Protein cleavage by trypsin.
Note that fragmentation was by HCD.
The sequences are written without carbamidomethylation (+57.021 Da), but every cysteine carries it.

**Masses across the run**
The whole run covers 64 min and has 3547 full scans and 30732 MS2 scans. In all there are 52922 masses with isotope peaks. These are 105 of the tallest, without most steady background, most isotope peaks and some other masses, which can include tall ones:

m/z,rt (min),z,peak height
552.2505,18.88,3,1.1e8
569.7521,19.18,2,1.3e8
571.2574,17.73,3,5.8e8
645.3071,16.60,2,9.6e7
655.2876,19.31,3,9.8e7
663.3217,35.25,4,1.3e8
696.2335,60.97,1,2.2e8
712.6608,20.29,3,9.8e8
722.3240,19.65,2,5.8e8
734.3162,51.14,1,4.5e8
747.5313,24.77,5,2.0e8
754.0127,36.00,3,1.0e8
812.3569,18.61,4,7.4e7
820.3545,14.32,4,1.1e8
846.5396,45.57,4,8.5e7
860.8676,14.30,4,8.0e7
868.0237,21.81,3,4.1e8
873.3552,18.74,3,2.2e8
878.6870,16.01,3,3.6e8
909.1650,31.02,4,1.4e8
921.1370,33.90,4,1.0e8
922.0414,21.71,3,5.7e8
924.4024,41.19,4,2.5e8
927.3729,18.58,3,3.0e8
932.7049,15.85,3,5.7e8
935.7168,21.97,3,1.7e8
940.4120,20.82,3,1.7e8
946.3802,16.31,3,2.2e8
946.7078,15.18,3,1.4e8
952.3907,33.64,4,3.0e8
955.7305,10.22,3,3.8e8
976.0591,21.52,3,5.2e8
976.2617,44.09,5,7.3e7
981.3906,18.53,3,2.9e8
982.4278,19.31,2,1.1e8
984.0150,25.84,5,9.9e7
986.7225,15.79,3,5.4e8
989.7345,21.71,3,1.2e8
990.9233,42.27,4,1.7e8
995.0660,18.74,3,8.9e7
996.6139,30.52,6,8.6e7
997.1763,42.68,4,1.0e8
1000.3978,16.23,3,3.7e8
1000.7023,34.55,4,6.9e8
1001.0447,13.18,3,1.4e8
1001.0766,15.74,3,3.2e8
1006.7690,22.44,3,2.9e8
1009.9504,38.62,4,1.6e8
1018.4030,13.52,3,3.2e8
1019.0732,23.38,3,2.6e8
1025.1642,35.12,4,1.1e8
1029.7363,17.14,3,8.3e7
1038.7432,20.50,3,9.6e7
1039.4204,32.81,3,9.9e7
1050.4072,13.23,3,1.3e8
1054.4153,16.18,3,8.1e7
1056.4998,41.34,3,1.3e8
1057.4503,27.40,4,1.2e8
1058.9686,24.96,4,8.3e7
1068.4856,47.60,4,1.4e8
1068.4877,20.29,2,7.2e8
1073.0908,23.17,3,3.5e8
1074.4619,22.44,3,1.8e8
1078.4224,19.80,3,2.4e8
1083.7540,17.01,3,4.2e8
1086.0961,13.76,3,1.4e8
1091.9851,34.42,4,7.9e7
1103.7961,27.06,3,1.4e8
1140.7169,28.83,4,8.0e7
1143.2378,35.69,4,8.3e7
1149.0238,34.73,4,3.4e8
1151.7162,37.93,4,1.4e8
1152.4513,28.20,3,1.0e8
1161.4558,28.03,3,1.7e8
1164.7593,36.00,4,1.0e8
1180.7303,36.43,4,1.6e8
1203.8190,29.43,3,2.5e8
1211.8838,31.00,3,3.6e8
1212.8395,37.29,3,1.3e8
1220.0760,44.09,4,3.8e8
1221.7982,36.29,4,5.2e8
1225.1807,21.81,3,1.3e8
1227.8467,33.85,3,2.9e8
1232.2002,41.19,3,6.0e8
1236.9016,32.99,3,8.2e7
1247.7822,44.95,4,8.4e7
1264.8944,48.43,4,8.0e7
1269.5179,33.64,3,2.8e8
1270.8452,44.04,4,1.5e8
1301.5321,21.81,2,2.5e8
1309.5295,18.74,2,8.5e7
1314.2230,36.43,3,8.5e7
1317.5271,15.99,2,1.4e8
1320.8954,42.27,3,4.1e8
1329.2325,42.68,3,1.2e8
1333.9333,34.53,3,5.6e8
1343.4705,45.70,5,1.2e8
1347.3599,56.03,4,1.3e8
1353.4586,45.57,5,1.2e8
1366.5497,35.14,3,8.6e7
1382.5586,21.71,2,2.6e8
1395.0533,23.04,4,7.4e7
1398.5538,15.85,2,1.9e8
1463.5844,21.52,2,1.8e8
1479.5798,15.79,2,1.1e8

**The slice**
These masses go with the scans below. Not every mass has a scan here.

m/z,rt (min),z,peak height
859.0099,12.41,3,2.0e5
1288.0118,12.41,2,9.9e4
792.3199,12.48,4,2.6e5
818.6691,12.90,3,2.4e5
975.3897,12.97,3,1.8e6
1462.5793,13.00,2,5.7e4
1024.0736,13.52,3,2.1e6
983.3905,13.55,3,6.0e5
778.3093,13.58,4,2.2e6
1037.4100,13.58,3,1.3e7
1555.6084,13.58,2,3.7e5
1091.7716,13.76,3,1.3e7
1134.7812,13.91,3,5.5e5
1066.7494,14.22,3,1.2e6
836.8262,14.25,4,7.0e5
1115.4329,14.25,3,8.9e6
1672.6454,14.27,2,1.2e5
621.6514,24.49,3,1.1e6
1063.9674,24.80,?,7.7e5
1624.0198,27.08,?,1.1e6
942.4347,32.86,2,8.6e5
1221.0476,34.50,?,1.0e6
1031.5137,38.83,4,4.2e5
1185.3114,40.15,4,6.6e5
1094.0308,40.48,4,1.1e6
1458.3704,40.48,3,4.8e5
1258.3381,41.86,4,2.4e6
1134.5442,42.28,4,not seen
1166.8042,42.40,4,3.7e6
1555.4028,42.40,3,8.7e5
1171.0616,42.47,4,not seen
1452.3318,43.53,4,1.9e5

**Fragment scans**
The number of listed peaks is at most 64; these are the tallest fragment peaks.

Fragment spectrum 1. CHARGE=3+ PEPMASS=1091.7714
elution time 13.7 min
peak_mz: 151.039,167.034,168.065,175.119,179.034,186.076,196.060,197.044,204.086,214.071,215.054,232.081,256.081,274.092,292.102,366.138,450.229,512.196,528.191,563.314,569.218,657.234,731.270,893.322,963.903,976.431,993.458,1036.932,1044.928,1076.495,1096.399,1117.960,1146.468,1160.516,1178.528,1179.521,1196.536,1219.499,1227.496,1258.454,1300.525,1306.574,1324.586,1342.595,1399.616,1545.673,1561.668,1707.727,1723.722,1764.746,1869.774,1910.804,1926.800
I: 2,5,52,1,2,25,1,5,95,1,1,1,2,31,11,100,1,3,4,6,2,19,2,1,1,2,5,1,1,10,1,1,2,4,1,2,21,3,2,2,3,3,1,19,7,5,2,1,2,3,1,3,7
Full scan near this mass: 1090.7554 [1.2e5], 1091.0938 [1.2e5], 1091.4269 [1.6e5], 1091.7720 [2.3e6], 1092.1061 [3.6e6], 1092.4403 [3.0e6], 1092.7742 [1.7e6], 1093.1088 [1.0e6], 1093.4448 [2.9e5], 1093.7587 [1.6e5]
Marked peaks:
ion	m/z
y1	175.119
y4	450.229
y5	563.314
oxonium HexNAc-2H2O	168.065
oxonium HexNAc-H2O	186.076
oxonium HexNAc	204.086
oxonium HexHexNAc	366.138
oxonium HexHexNAcFuc	512.196
oxonium Hex2HexNAc	528.191
Y0	993.458
Y1	1196.536
Y1+Fuc	1342.595
Y2	1399.616
Y2+Fuc	1545.673
Y3	1561.668
Y4	1723.722
Peptide: NNSDISSTR carrying about 2280 Da of N-glycan of unsettled composition (confidence 0.90)

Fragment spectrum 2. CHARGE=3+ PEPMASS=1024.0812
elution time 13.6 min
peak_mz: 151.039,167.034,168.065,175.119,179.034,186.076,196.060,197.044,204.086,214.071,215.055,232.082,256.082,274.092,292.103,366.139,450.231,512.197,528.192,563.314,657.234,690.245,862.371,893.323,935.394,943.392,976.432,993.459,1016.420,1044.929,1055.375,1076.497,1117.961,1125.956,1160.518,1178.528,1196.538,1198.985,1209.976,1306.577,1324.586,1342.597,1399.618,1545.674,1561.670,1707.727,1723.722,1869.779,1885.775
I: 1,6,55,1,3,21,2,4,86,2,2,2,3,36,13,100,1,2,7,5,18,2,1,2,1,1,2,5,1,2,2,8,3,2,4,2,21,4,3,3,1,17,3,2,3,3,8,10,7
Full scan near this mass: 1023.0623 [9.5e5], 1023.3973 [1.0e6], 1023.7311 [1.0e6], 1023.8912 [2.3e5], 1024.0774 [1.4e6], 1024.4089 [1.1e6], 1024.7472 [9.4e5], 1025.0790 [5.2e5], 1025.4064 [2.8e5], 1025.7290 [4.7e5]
Marked peaks:
ion	m/z
y1	175.119
y4	450.231
y5	563.314
oxonium HexNAc-2H2O	168.065
oxonium HexNAc-H2O	186.076
oxonium HexNAc	204.086
oxonium HexHexNAc	366.139
oxonium HexHexNAcFuc	512.197
oxonium Hex2HexNAc	528.192
Y4(2+)	862.371
Y5(2+)	943.392
Y0	993.459
Y1	1196.538
Y1+Fuc	1342.597
Y2	1399.618
Y2+Fuc	1545.674
Y3	1561.670
Y4	1723.722
Y5	1885.775
Peptide: NNSDISSTR with an N-glycan of about 2077 Da, composition not settled (confidence 0.90)

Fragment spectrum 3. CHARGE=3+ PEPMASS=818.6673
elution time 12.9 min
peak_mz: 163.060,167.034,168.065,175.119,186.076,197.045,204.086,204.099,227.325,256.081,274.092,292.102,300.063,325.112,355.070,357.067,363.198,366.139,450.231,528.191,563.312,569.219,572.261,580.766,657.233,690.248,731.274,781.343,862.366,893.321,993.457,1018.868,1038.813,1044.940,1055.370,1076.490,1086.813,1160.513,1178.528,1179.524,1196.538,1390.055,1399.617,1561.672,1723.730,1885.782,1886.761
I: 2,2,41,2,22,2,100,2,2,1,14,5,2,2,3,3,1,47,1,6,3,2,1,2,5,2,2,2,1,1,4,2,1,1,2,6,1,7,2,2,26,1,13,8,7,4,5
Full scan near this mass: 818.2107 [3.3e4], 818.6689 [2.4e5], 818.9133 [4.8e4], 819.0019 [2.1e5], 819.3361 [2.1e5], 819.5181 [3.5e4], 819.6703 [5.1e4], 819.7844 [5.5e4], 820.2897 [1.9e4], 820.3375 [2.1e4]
Marked peaks:
ion	m/z
y1	175.119
y3	363.198
y4	450.231
y5	563.312
oxonium HexNAc-2H2O	168.065
oxonium HexNAc-H2O	186.076
oxonium HexNAc	204.086
oxonium HexHexNAc	366.139
oxonium Hex2HexNAc	528.191
Y3(2+)	781.343
Y4(2+)	862.366
Y0	993.457
Y1	1196.538
Y2	1399.617
Y3	1561.672
Y4	1723.730
Y5	1885.782
Peptide: NNSDISSTR, glycosylated (about 1461 Da of glycan, composition uncertain) (confidence 0.90)

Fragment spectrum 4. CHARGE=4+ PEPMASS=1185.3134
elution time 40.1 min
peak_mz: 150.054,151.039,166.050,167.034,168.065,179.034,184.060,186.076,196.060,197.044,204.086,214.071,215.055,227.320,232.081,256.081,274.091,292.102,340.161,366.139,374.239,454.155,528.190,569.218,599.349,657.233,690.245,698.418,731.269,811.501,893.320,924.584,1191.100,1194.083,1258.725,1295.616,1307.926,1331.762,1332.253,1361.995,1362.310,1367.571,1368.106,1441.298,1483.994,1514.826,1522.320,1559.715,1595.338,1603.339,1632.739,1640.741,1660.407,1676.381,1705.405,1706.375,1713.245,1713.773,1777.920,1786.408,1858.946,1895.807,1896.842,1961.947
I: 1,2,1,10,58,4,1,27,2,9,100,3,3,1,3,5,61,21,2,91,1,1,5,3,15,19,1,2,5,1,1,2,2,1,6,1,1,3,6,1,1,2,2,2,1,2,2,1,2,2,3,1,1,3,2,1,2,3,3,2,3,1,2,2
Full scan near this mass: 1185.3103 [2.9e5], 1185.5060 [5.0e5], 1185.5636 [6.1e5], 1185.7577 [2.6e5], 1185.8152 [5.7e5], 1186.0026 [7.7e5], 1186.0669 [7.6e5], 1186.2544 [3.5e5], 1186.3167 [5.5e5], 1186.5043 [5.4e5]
Marked peaks:
ion	m/z
y3	374.239
y5	599.349
y6	698.418
y7	811.501
y8	924.584
oxonium HexNAc-2H2O	168.065
oxonium HexNAc-H2O	186.076
oxonium HexNAc	204.086
oxonium NeuAc-H2O	274.091
oxonium NeuAc	292.102
oxonium HexHexNAc	366.139
oxonium Hex2HexNAc	528.190
oxonium HexHexNAcNeuAc	657.233
Y1(2+)	1258.725
Y1+Fuc(2+)	1331.762
Y3(2+)	1441.298
Y4(2+)	1522.320
Y5(2+)	1603.339
internal PQN	340.161
Y1+Fuc(2+) isotope	1332.253
Peptide: VGQLQLSHN(+2424.87)LSLVILVPQNLK (confidence 0.90)

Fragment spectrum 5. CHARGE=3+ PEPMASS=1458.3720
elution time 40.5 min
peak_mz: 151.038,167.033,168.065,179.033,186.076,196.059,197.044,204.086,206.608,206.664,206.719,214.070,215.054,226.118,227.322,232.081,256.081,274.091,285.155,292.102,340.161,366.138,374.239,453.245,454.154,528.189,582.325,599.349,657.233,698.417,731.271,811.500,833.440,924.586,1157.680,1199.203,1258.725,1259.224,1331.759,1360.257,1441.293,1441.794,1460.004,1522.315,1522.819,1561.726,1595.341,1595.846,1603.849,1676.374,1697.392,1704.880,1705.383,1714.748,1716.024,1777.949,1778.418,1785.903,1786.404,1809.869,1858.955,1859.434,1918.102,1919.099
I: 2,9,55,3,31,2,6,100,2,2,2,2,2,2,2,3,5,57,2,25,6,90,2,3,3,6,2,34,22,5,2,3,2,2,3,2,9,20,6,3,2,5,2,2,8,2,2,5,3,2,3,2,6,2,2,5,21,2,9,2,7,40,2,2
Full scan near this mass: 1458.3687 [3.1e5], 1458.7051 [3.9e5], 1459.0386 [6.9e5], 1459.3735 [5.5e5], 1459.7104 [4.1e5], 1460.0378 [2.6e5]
Marked peaks:
ion	m/z
y3	374.239
y5	599.349
y6	698.417
y7	811.500
y8	924.586
b3	285.155
y5-17	582.325
oxonium HexNAc-2H2O	168.065
oxonium HexNAc-H2O	186.076
oxonium HexNAc	204.086
oxonium NeuAc-H2O	274.091
oxonium NeuAc	292.102
oxonium HexHexNAc	366.138
oxonium Hex2HexNAc	528.189
oxonium HexHexNAcNeuAc	657.233
Y1(2+)	1258.725
Y1+Fuc(2+)	1331.759
Y2(2+)	1360.257
Y3(2+)	1441.293
Y4(2+)	1522.315
internal PQ	226.118
internal PQN	340.161
internal PQNL	453.245
Y1(2+) isotope	1259.224
Y3(2+) isotope	1441.794
Y4(2+) isotope	1522.819
Peptide: VGQLQLSHN(+2059.73)LSLVILVPQNLK (confidence 0.90)

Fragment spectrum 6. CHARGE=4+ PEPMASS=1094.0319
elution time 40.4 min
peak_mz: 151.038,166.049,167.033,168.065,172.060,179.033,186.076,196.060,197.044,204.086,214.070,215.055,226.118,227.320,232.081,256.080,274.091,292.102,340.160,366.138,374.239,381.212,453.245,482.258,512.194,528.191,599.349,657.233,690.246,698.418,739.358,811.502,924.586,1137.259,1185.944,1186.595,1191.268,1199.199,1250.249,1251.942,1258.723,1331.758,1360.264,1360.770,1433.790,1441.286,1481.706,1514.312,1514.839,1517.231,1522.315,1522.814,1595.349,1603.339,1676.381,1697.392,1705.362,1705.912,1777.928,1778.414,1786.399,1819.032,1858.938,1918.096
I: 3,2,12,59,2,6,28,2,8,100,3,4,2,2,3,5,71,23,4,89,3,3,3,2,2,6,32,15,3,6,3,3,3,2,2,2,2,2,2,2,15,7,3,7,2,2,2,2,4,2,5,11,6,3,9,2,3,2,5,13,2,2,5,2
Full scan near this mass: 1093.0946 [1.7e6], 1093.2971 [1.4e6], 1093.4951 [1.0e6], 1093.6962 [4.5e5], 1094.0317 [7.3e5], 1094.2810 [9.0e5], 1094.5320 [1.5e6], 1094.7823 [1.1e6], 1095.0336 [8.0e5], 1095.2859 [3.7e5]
Marked peaks:
ion	m/z
y3	374.239
y5	599.349
y6	698.418
y7	811.502
y8	924.586
b4-17	381.212
oxonium HexNAc-2H2O	168.065
oxonium HexNAc-H2O	186.076
oxonium HexNAc	204.086
oxonium NeuAc-H2O	274.091
oxonium NeuAc	292.102
oxonium HexHexNAc	366.138
oxonium HexHexNAcFuc	512.194
oxonium Hex2HexNAc	528.191
oxonium HexHexNAcNeuAc	657.233
Y1(2+)	1258.723
Y1+Fuc(2+)	1331.758
Y2(2+)	1360.264
Y3(2+)	1441.286
Y4(2+)	1522.315
Y5(2+)	1603.339
internal PQ	226.118
internal PQN	340.160
internal PQNL	453.245
Y2(2+) isotope	1360.770
Y4(2+) isotope	1522.814
Peptide: VGQLQLSHN(+2059.73)LSLVILVPQNLK (confidence 0.90)

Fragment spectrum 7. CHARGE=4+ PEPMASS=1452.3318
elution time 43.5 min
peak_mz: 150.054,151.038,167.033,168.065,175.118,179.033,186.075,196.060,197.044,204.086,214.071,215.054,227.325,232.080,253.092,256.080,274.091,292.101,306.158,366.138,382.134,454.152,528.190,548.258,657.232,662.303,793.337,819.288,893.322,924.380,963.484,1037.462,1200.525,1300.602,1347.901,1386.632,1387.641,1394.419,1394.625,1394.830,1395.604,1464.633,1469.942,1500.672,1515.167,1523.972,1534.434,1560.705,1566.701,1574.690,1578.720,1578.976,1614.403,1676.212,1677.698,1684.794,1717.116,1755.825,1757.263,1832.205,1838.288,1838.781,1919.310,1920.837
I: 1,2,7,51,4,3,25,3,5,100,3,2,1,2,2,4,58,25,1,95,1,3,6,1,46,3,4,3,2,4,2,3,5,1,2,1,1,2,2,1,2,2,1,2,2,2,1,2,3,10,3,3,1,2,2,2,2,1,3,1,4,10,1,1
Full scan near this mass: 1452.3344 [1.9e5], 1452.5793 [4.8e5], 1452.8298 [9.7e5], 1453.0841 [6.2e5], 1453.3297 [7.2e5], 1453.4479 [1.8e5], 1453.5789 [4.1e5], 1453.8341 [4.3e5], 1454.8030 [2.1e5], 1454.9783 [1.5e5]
Marked peaks:
ion	m/z
y1	175.118
y2	306.158
y4	548.258
y5	662.303
y6	793.337
y7	924.380
y8	1037.462
y9	1200.525
y11	1386.632
y12	1500.672
y14	1684.794
y15	1755.825
b2	253.092
b3	382.134
oxonium HexNAc-2H2O	168.065
oxonium HexNAc-H2O	186.075
oxonium HexNAc	204.086
oxonium NeuAc-H2O	274.091
oxonium NeuAc	292.101
oxonium HexHexNAc	366.138
oxonium Hex2HexNAc	528.190
oxonium HexHexNAcNeuAc	657.232
Y1(2+)	1574.690
Y2(2+)	1676.212
Y3(2+)	1757.263
Y4(2+)	1838.288
Y5(2+)	1919.310
y11 isotope	1387.641
Y4(2+) isotope	1838.781
Peptide: DHEN(+2861.00)GTGTNTYAALNSVYLMMNNQMR (confidence 0.90)

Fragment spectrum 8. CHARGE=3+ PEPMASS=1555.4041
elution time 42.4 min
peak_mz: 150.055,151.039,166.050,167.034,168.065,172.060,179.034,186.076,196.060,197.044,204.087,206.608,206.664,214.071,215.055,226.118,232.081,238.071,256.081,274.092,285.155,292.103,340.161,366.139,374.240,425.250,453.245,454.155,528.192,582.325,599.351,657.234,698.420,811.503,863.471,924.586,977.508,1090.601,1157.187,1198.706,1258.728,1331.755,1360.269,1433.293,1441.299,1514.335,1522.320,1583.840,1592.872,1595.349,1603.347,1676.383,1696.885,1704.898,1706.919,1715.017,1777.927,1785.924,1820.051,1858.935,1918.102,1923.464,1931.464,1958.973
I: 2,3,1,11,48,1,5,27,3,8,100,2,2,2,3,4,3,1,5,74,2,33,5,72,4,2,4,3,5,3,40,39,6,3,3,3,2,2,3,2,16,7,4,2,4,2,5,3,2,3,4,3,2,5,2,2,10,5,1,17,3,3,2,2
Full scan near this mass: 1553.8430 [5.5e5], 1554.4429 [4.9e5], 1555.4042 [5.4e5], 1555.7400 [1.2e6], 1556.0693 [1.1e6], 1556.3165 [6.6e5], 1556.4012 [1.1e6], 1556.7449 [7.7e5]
Marked peaks:
ion	m/z
y3	374.240
y5	599.351
y6	698.420
y7	811.503
y8	924.586
b3	285.155
b8	863.471
b9	977.508
b10	1090.601
b16	1715.017
y5-17	582.325
oxonium HexNAc-2H2O	168.065
oxonium HexNAc-H2O	186.076
oxonium HexNAc	204.087
oxonium NeuAc-H2O	274.092
oxonium NeuAc	292.103
oxonium HexHexNAc	366.139
oxonium Hex2HexNAc	528.192
oxonium HexHexNAcNeuAc	657.234
Y0(2+)	1157.187
Y1(2+)	1258.728
Y1+Fuc(2+)	1331.755
Y2(2+)	1360.269
Y2+Fuc(2+)	1433.293
Y3(2+)	1441.299
Y4(2+)	1522.320
Y5(2+)	1603.347
internal PQ	226.118
internal PQN	340.161
internal PQNL	453.245
Peptide: VGQLQLSHN(+2350.83)LSLVILVPQNLK (confidence 0.90)

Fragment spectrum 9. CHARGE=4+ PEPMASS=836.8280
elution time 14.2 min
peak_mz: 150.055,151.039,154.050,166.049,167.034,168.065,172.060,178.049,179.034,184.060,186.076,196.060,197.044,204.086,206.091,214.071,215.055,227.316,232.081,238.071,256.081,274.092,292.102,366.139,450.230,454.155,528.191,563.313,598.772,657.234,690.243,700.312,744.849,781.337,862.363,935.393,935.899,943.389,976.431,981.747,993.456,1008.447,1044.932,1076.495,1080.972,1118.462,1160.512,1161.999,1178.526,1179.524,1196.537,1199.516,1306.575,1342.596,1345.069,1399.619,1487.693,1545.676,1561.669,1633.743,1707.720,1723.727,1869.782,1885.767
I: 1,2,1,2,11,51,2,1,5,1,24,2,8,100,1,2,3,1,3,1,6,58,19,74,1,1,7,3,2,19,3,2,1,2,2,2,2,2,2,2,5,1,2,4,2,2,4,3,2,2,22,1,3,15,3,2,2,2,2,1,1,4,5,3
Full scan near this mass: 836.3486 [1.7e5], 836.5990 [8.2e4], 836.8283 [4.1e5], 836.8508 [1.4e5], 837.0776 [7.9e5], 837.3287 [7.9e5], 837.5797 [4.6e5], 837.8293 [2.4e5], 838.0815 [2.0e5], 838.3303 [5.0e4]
Marked peaks:
ion	m/z
y4	450.230
y5	563.313
oxonium HexNAc-2H2O	168.065
oxonium HexNAc-H2O	186.076
oxonium HexNAc	204.086
oxonium NeuAc-H2O	274.092
oxonium NeuAc	292.102
oxonium HexHexNAc	366.139
oxonium Hex2HexNAc	528.191
Y1(2+)	598.772
oxonium HexHexNAcNeuAc	657.234
Y2(2+)	700.312
Y3(2+)	781.337
Y4(2+)	862.363
Y5(2+)	943.389
Y0	993.456
Y1	1196.537
Y1+Fuc	1342.596
Y2	1399.619
Y2+Fuc	1545.676
Y3	1561.669
Y4	1723.727
Y5	1885.767
Peptide: N(+2350.83)NSDISSTR (confidence 0.90)

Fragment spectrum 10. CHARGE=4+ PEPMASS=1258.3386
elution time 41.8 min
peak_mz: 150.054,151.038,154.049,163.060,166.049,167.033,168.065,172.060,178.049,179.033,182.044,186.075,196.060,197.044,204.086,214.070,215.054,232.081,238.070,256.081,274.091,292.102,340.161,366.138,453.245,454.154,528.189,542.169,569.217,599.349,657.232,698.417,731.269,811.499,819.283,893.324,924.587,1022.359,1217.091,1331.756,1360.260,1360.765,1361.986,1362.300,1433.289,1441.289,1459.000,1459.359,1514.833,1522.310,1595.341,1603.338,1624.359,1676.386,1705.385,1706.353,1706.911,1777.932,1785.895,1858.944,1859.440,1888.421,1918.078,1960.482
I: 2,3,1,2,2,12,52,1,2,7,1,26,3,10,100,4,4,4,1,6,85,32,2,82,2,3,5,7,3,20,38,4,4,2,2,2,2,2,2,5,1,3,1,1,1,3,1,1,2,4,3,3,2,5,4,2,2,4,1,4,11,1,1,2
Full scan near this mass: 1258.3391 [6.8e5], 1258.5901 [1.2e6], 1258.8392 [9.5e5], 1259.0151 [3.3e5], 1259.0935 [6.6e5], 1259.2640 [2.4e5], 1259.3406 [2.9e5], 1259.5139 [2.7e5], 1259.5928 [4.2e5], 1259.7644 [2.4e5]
Marked peaks:
ion	m/z
y5	599.349
y6	698.417
y7	811.499
y8	924.587
oxonium HexNAc-2H2O	168.065
oxonium HexNAc-H2O	186.075
oxonium HexNAc	204.086
oxonium NeuAc-H2O	274.091
oxonium NeuAc	292.102
oxonium HexHexNAc	366.138
oxonium Hex2HexNAc	528.189
oxonium HexHexNAcNeuAc	657.232
Y1+Fuc(2+)	1331.756
Y2(2+)	1360.260
Y2+Fuc(2+)	1433.289
Y3(2+)	1441.289
Y4(2+)	1522.310
Y5(2+)	1603.338
internal PQN	340.161
internal PQNL	453.245
Y2(2+) isotope	1360.765
Peptide: VGQLQLSHN(+2715.96)LSLVILVPQNLK via the M+1 peak (confidence 0.90)

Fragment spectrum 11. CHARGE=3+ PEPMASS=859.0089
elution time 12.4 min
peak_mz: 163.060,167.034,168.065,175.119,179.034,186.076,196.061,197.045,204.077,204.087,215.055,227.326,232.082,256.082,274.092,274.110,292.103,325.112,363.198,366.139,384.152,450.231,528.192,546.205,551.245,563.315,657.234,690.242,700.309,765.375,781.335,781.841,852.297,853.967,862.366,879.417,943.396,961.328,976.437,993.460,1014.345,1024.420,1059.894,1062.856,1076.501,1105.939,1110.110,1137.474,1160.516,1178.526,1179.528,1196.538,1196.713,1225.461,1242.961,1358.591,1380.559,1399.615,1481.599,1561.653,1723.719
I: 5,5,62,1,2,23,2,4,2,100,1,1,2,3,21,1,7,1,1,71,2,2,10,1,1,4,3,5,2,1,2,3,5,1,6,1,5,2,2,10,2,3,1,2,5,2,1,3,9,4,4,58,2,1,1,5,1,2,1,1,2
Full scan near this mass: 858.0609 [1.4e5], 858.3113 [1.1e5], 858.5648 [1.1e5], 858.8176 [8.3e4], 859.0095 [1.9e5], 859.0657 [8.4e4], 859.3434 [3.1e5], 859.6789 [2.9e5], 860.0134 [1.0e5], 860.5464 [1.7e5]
Marked peaks:
ion	m/z
y1	175.119
y3	363.198
y4	450.231
y5	563.315
y7	765.375
y8	879.417
oxonium HexNAc-2H2O	168.065
oxonium HexNAc-H2O	186.076
oxonium HexNAc	204.087
oxonium HexHexNAc	366.139
oxonium Hex2HexNAc	528.192
Y2(2+)	700.309
Y3(2+)	781.335
Y4(2+)	862.366
Y5(2+)	943.396
Y0	993.460
Y1	1196.538
Y2	1399.615
Y4	1723.719
Y3(2+) isotope	781.841
Peptide: NNSDISSTR carrying about 1582 Da of N-glycan of unsettled composition (confidence 0.90)

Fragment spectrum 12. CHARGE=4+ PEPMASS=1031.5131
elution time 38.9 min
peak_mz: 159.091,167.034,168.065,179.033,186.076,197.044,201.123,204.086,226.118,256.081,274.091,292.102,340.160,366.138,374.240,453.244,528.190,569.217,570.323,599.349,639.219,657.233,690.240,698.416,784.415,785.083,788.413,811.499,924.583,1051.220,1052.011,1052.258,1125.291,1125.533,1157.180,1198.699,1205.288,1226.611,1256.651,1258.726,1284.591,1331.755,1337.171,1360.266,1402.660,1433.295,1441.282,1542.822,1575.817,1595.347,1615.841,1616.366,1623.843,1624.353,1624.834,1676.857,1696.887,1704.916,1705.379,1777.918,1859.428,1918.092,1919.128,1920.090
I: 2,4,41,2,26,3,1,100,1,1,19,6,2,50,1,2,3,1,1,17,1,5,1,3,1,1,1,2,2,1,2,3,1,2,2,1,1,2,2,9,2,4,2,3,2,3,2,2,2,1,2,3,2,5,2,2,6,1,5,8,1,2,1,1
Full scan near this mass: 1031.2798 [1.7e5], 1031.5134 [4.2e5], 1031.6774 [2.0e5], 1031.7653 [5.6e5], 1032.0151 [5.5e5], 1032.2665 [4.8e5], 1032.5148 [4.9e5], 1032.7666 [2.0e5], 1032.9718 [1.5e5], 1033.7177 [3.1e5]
Marked peaks:
ion	m/z
y3	374.240
y5	599.349
y6	698.416
y7	811.499
y8	924.583
oxonium HexNAc-2H2O	168.065
oxonium HexNAc-H2O	186.076
oxonium HexNAc	204.086
oxonium HexHexNAc	366.138
oxonium Hex2HexNAc	528.190
Y0(2+)	1157.180
Y1(2+)	1258.726
Y1+Fuc(2+)	1331.755
Y2(2+)	1360.266
Y2+Fuc(2+)	1433.295
Y3(2+)	1441.282
internal LS	201.123
internal PQ	226.118
internal PQN	340.160
internal PQNL	453.244
Peptide: VGQLQLSHNLSLVILVPQNLK plus an N-glycan near 1810 Da; its composition is open (confidence 0.90)

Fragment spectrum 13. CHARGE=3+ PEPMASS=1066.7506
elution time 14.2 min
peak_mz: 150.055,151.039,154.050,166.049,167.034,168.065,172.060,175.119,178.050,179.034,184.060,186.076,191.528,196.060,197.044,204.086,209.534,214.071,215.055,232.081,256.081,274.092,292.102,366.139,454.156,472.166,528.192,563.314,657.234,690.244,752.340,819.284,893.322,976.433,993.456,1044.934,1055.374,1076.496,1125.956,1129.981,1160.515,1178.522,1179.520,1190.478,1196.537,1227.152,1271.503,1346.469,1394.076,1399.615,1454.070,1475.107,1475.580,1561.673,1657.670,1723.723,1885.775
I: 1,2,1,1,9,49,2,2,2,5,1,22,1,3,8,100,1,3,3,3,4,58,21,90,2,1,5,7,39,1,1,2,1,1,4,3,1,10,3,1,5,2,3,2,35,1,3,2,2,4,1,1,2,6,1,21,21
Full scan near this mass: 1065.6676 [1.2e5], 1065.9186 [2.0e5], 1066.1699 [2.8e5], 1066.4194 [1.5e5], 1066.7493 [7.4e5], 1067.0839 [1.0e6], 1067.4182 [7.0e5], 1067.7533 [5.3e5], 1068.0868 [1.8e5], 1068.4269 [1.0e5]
Marked peaks:
ion	m/z
y1	175.119
y5	563.314
oxonium HexNAc-2H2O	168.065
oxonium HexNAc-H2O	186.076
oxonium HexNAc	204.086
oxonium NeuAc-H2O	274.092
oxonium NeuAc	292.102
oxonium HexHexNAc	366.139
oxonium Hex2HexNAc	528.192
oxonium HexHexNAcNeuAc	657.234
Y0	993.456
Y1	1196.537
Y2	1399.615
Y3	1561.673
Y4	1723.723
Y5	1885.775
Peptide: N(+2204.77)NSDISSTR (confidence 0.90)

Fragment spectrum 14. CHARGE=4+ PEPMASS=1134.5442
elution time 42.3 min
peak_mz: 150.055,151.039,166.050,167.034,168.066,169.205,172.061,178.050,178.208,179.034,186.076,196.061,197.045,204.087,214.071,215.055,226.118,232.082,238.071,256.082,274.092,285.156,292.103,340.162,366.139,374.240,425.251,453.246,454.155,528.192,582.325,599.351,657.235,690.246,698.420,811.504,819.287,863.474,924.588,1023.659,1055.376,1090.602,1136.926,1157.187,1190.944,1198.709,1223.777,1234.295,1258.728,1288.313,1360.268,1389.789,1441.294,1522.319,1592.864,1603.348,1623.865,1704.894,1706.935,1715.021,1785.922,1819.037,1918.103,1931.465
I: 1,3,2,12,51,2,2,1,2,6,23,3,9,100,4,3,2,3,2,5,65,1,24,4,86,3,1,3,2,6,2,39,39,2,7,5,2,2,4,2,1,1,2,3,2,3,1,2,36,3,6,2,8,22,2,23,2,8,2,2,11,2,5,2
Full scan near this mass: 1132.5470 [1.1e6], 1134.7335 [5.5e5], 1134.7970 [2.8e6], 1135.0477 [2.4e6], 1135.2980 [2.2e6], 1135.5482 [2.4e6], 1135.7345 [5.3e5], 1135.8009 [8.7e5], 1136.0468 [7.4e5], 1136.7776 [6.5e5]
Marked peaks:
ion	m/z
y3	374.240
y5	599.351
y6	698.420
y7	811.504
y8	924.588
y9	1023.659
y11	1223.777
b3	285.156
b8	863.474
b10	1090.602
b13	1389.789
b16	1715.021
y5-17	582.325
oxonium HexNAc-2H2O	168.066
oxonium HexNAc-H2O	186.076
oxonium HexNAc	204.087
oxonium NeuAc-H2O	274.092
oxonium NeuAc	292.103
oxonium HexHexNAc	366.139
oxonium Hex2HexNAc	528.192
oxonium HexHexNAcNeuAc	657.235
Y0(2+)	1157.187
Y1(2+)	1258.728
Y2(2+)	1360.268
Y3(2+)	1441.294
Y4(2+)	1522.319
Y5(2+)	1603.348
internal PQ	226.118
internal PQN	340.162
internal PQNL	453.246
Peptide: VGQLQLSHNLSLVILVPQNLK plus an N-glycan near 2222 Da; its composition is open (confidence 0.90)

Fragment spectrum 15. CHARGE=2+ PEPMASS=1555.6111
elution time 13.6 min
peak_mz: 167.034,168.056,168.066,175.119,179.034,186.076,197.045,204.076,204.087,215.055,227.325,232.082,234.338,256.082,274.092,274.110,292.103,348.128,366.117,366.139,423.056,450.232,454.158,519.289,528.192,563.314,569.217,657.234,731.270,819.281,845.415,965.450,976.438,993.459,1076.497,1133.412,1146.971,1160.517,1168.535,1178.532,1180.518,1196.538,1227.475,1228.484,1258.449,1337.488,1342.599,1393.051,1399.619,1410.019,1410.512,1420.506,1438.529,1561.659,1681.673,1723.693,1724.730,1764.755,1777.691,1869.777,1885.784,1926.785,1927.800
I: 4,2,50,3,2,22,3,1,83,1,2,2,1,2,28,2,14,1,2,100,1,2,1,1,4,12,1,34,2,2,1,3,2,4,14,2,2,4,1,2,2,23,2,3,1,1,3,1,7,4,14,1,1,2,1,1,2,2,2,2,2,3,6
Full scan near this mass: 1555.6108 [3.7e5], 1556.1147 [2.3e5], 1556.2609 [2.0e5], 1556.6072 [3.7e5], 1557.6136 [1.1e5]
Marked peaks:
ion	m/z
y1	175.119
y4	450.232
y5	563.314
oxonium HexNAc-2H2O	168.066
oxonium HexNAc-H2O	186.076
oxonium HexNAc	204.087
oxonium NeuAc-H2O	274.092
oxonium NeuAc	292.103
oxonium HexHexNAc	366.139
oxonium Hex2HexNAc	528.192
oxonium HexHexNAcNeuAc	657.234
Y0	993.459
Y1	1196.538
Y2	1399.619
Y3	1561.659
Y4	1723.693
Y5	1885.784
Peptide: NNSDISSTR with an N-glycan of about 2117 Da, composition not settled (confidence 0.90)

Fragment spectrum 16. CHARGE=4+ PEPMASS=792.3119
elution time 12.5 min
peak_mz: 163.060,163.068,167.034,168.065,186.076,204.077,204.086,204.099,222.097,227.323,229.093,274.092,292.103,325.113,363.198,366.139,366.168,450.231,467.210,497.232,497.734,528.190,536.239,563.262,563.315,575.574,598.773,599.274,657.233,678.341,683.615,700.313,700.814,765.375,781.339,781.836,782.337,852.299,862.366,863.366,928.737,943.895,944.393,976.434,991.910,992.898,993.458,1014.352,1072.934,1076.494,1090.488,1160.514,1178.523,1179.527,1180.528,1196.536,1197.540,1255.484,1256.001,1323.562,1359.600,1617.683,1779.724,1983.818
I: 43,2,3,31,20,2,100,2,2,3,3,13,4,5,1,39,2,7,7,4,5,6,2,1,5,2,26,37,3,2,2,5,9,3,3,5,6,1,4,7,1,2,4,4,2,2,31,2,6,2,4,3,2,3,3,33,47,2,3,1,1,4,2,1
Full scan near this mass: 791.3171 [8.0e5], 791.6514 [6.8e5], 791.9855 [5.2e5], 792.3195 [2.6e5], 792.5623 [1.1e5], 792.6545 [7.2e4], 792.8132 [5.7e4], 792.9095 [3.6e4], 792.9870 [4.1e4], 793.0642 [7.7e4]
Marked peaks:
ion	m/z
y3	363.198
y4	450.231
y5	563.315
y6	678.341
y7	765.375
b2	229.093
oxonium HexNAc-2H2O	168.065
oxonium HexNAc-H2O	186.076
oxonium HexNAc	204.086
oxonium HexHexNAc	366.139
Y2(3+)	467.210
Y0(2+)	497.232
oxonium Hex2HexNAc	528.190
Y1(2+)	598.773
Y2(2+)	700.313
Y3(2+)	781.339
Y4(2+)	862.366
Y0	993.458
Y1	1196.536
Y1(2+) isotope	599.274
Y3(2+) isotope	781.836
Y3(2+) 2nd isotope	782.337
Y1 isotope	1197.540
Peptide: NNSDISSTR, glycosylated (about 2173 Da of glycan, composition uncertain) (confidence 0.90)

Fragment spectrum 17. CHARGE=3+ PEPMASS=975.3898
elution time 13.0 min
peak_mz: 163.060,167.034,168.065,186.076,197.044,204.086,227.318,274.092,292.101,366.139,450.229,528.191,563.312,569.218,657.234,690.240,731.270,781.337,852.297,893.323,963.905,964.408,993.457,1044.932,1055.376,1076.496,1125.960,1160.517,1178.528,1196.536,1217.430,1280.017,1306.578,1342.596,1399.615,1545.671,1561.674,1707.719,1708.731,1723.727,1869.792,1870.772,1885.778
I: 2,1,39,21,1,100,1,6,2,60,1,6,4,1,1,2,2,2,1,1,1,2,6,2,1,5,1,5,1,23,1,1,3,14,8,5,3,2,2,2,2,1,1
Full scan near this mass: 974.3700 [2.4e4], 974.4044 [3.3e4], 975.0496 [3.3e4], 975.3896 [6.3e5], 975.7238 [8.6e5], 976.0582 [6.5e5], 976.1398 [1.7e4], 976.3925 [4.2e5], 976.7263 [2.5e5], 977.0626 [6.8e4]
Marked peaks:
ion	m/z
y4	450.229
y5	563.312
oxonium HexNAc-2H2O	168.065
oxonium HexNAc-H2O	186.076
oxonium HexNAc	204.086
oxonium HexHexNAc	366.139
oxonium Hex2HexNAc	528.191
Y3(2+)	781.337
Y0	993.457
Y1	1196.536
Y1+Fuc	1342.596
Y2	1399.615
Y2+Fuc	1545.671
Y3	1561.674
Y4	1723.727
Y5	1885.778
Peptide: NNSDISSTR, glycosylated (about 1931 Da of glycan, composition uncertain) (confidence 0.90)

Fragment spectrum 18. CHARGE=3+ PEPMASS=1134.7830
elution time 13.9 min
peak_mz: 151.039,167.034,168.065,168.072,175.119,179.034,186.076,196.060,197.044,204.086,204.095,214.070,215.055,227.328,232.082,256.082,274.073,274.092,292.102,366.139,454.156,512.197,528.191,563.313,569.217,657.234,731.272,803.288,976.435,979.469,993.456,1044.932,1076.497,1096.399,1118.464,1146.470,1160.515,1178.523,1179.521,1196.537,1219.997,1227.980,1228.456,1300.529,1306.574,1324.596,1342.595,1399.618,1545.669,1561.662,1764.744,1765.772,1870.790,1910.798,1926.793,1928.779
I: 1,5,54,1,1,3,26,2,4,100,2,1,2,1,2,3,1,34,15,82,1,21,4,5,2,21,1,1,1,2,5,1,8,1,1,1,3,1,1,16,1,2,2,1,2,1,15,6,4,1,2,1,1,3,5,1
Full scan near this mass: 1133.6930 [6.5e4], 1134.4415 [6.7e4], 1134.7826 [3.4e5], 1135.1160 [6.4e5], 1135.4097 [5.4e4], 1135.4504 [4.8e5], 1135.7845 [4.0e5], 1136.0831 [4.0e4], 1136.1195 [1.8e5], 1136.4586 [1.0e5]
Marked peaks:
ion	m/z
y1	175.119
y5	563.313
oxonium HexNAc-2H2O	168.065
oxonium HexNAc-H2O	186.076
oxonium HexNAc	204.086
oxonium NeuAc-H2O	274.092
oxonium NeuAc	292.102
oxonium HexHexNAc	366.139
oxonium HexHexNAcFuc	512.197
oxonium Hex2HexNAc	528.191
oxonium HexHexNAcNeuAc	657.234
Y0	993.456
Y1	1196.537
Y1+Fuc	1342.595
Y2	1399.618
Y2+Fuc	1545.669
Y3	1561.662
Peptide: NNSDISSTR, glycosylated (about 2409 Da of glycan, composition uncertain) (confidence 0.90)

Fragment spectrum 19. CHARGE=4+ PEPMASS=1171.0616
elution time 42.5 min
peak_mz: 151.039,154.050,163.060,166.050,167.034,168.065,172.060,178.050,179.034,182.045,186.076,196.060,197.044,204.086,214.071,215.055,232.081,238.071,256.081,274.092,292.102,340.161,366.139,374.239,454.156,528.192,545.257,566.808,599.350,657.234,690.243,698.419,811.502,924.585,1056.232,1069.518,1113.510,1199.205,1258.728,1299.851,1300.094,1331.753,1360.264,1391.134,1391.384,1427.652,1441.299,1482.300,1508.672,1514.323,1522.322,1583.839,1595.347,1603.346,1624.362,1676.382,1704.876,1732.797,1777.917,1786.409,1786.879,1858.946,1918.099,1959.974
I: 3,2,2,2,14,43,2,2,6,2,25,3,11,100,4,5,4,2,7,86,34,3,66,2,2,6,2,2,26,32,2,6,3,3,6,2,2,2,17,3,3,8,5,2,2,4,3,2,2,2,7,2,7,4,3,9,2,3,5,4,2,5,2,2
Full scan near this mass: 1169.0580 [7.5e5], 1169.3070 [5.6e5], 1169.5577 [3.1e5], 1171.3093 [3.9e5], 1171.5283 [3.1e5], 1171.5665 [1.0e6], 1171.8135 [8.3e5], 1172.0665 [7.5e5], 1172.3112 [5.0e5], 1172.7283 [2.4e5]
Marked peaks:
ion	m/z
y3	374.239
y5	599.350
y6	698.419
y7	811.502
y8	924.585
oxonium HexNAc-2H2O	168.065
oxonium HexNAc-H2O	186.076
oxonium HexNAc	204.086
oxonium NeuAc-H2O	274.092
oxonium NeuAc	292.102
oxonium HexHexNAc	366.139
oxonium Hex2HexNAc	528.192
oxonium HexHexNAcNeuAc	657.234
Y1(2+)	1258.728
Y1+Fuc(2+)	1331.753
Y2(2+)	1360.264
Y3(2+)	1441.299
Y4(2+)	1522.322
Y5(2+)	1603.346
internal PQN	340.161
Peptide: VGQLQLSHNLSLVILVPQNLK, glycosylated (about 2368 Da of glycan, composition uncertain) (confidence 0.90)

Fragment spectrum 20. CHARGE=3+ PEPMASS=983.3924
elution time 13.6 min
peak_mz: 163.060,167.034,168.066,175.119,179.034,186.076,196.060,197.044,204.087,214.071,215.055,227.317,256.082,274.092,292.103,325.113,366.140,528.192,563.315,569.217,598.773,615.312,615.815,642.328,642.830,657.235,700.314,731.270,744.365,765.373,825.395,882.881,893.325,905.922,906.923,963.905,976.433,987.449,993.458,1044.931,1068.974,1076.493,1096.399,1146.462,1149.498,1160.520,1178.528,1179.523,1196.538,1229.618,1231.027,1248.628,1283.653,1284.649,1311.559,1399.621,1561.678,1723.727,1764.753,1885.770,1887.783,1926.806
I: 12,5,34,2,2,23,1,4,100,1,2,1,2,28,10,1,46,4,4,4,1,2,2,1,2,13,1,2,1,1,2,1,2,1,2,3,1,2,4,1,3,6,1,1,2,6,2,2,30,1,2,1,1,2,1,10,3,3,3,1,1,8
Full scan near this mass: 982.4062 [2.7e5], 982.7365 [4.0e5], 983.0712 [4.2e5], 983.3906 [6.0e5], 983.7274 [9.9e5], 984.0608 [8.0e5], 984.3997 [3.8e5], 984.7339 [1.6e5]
Marked peaks:
ion	m/z
y1	175.119
y5	563.315
y7	765.373
oxonium HexNAc-2H2O	168.066
oxonium HexNAc-H2O	186.076
oxonium HexNAc	204.087
oxonium NeuAc-H2O	274.092
oxonium NeuAc	292.103
oxonium HexHexNAc	366.140
oxonium Hex2HexNAc	528.192
Y1(2+)	598.773
oxonium HexHexNAcNeuAc	657.235
Y2(2+)	700.314
Y0	993.458
Y1	1196.538
Y2	1399.621
Y3	1561.678
Y4	1723.727
Y5	1885.770
Peptide: N(+1954.70)NSDISSTR (confidence 0.90)

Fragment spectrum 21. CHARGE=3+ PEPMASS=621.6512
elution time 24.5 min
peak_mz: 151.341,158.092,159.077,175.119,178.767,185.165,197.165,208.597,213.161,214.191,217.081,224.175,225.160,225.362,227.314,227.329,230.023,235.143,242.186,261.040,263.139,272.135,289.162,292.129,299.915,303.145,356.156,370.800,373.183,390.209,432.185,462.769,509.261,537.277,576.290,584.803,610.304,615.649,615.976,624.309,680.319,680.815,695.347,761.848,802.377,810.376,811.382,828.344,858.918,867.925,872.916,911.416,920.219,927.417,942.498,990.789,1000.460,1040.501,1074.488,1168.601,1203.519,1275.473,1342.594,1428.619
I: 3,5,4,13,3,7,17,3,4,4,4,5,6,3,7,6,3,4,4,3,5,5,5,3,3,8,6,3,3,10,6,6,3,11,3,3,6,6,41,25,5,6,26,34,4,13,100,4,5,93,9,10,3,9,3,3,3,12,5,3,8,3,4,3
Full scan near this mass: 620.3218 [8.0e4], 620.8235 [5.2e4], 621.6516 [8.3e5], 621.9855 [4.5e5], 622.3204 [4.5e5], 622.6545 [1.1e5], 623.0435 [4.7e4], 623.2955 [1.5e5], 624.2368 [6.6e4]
Marked peaks:
ion	m/z
y1	175.119
y2	289.162
y3	390.209
y4	537.277
y5	624.309
y6	695.347
y7	810.376
y8	911.416
y9	1074.488
y10	1203.519
y11(2+)	680.319
y12(2+)	761.848
y13(2+)	811.382
y14(2+)	867.925
b2	242.186
b9	1168.601
b9(2+)	584.803
y1-17	158.092
y2-17	272.135
y3-17	373.183
y11-17	1342.594
y13-18(2+)	802.377
y14-18(2+)	858.918
b2-18	224.175
b2-17	225.160
b9-17(2+)	576.290
a2	214.191
precursor-18(3+)	615.649
precursor-17(3+)	615.976
internal AS	159.077
internal LV-28	185.165
internal LV	213.161
internal TD	217.081
internal VY-28	235.143
internal VY	263.139
y11(2+) isotope	680.815
Peptide: KLVYREYTDASFTNR (confidence 0.99)

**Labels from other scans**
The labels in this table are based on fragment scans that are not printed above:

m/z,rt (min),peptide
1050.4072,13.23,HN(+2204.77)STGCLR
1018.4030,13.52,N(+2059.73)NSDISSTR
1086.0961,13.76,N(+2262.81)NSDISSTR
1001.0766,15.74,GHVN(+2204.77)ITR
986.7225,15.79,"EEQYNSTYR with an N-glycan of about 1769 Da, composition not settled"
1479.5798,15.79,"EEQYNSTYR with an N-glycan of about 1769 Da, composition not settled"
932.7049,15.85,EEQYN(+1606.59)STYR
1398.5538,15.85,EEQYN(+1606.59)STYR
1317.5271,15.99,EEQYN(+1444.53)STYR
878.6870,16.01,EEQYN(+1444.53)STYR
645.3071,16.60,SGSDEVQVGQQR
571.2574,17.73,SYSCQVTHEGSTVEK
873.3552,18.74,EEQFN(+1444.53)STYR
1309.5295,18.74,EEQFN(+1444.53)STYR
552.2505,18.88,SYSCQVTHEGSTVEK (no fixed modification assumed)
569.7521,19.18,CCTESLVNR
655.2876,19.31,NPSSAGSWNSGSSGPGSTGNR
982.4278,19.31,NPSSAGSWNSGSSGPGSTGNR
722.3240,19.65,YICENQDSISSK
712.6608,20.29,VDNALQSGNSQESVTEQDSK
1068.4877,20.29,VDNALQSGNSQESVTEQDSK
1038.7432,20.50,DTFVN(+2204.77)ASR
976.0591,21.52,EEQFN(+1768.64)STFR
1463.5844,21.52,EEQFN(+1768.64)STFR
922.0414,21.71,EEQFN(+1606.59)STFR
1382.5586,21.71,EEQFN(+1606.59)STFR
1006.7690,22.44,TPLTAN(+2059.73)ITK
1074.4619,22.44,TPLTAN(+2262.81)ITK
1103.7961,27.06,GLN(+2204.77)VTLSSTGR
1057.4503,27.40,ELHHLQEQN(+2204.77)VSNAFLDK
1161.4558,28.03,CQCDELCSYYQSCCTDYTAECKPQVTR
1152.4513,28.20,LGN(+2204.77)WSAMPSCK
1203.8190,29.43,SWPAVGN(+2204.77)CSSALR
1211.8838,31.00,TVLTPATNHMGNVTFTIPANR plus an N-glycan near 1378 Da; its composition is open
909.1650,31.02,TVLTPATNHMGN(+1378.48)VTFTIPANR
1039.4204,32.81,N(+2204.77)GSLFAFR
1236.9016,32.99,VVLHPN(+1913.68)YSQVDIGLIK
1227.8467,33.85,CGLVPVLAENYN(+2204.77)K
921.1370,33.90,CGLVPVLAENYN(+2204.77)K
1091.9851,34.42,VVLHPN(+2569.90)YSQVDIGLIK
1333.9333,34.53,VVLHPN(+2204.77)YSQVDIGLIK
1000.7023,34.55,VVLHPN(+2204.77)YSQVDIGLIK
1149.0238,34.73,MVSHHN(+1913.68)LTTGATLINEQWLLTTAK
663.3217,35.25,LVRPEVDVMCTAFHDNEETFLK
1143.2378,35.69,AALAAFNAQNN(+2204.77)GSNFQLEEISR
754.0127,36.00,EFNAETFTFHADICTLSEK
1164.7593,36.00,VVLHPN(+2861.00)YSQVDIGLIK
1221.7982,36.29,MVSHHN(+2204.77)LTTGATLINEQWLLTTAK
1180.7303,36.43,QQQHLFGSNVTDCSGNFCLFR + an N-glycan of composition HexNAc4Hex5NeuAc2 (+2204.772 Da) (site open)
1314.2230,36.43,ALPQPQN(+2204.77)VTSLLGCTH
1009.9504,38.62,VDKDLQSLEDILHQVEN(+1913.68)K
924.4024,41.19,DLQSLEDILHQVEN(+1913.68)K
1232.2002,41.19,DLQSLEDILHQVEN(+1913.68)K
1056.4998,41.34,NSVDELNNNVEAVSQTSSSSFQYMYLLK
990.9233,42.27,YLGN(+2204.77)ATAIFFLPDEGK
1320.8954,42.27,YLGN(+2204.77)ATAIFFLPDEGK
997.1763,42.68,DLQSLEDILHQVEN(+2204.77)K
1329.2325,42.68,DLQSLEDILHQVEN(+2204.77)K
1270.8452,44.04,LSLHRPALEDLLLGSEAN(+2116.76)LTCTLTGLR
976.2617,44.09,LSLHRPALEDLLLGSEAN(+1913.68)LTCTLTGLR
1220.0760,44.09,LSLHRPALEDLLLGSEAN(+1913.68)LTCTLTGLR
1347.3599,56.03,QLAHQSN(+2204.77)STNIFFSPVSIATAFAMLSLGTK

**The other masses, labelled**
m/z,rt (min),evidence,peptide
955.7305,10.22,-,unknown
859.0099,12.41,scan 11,NNSDISSTR plus an N-glycan near 1582 Da; its composition is open
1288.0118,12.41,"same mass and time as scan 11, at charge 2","NNSDISSTR, glycosylated (about 1582 Da of glycan, composition uncertain)"
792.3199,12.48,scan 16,NNSDISSTR carrying about 2173 Da of N-glycan of unsettled composition
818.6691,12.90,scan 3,NNSDISSTR carrying about 1461 Da of N-glycan of unsettled composition
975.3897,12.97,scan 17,NNSDISSTR plus an N-glycan near 1931 Da; its composition is open
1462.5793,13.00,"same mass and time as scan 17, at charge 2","NNSDISSTR, glycosylated (about 1931 Da of glycan, composition uncertain)"
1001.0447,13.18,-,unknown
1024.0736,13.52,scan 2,NNSDISSTR plus an N-glycan near 2077 Da; its composition is open
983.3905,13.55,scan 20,N(+1954.70)NSDISSTR
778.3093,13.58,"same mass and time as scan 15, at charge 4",NNSDISSTR plus an N-glycan near 2117 Da; its composition is open
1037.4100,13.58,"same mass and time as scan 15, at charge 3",NNSDISSTR carrying about 2117 Da of N-glycan of unsettled composition
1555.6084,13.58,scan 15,"NNSDISSTR, glycosylated (about 2117 Da of glycan, composition uncertain)"
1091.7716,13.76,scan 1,"NNSDISSTR with an N-glycan of about 2280 Da, composition not settled"
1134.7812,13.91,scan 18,NNSDISSTR plus an N-glycan near 2409 Da; its composition is open
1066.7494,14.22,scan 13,N(+2204.77)NSDISSTR
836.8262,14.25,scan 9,N(+2350.83)NSDISSTR
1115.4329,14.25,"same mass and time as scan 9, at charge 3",N(+2350.83)NSDISSTR
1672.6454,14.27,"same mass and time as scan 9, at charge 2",N(+2350.83)NSDISSTR
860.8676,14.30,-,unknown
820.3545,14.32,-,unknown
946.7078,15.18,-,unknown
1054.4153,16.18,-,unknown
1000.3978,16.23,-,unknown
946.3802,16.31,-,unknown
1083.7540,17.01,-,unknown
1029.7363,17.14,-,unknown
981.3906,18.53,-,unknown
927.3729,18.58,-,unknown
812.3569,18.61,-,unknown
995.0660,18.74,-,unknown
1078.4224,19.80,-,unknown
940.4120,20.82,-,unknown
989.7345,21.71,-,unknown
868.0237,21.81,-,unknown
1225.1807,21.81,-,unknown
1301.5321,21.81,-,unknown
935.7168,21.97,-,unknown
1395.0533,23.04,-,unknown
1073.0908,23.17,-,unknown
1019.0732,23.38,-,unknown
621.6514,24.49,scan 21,KLVYREYTDASFTNR
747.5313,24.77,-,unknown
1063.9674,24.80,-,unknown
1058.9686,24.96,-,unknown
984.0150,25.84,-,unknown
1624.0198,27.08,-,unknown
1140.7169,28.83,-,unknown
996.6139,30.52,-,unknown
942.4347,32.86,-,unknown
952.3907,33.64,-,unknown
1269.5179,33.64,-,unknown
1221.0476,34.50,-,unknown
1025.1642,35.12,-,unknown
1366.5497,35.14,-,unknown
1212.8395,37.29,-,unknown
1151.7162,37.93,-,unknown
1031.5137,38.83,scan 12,"VGQLQLSHNLSLVILVPQNLK, glycosylated (about 1810 Da of glycan, composition uncertain)"
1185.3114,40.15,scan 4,VGQLQLSHN(+2424.87)LSLVILVPQNLK
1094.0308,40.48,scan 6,VGQLQLSHN(+2059.73)LSLVILVPQNLK
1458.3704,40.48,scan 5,VGQLQLSHN(+2059.73)LSLVILVPQNLK
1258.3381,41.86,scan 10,VGQLQLSHN(+2715.96)LSLVILVPQNLK via the M+1 peak
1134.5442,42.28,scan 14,VGQLQLSHNLSLVILVPQNLK carrying about 2222 Da of N-glycan of unsettled composition
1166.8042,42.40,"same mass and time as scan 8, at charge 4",VGQLQLSHN(+2350.83)LSLVILVPQNLK
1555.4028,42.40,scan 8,VGQLQLSHN(+2350.83)LSLVILVPQNLK
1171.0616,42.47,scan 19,VGQLQLSHNLSLVILVPQNLK plus an N-glycan near 2368 Da; its composition is open
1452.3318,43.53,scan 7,DHEN(+2861.00)GTGTNTYAALNSVYLMMNNQMR
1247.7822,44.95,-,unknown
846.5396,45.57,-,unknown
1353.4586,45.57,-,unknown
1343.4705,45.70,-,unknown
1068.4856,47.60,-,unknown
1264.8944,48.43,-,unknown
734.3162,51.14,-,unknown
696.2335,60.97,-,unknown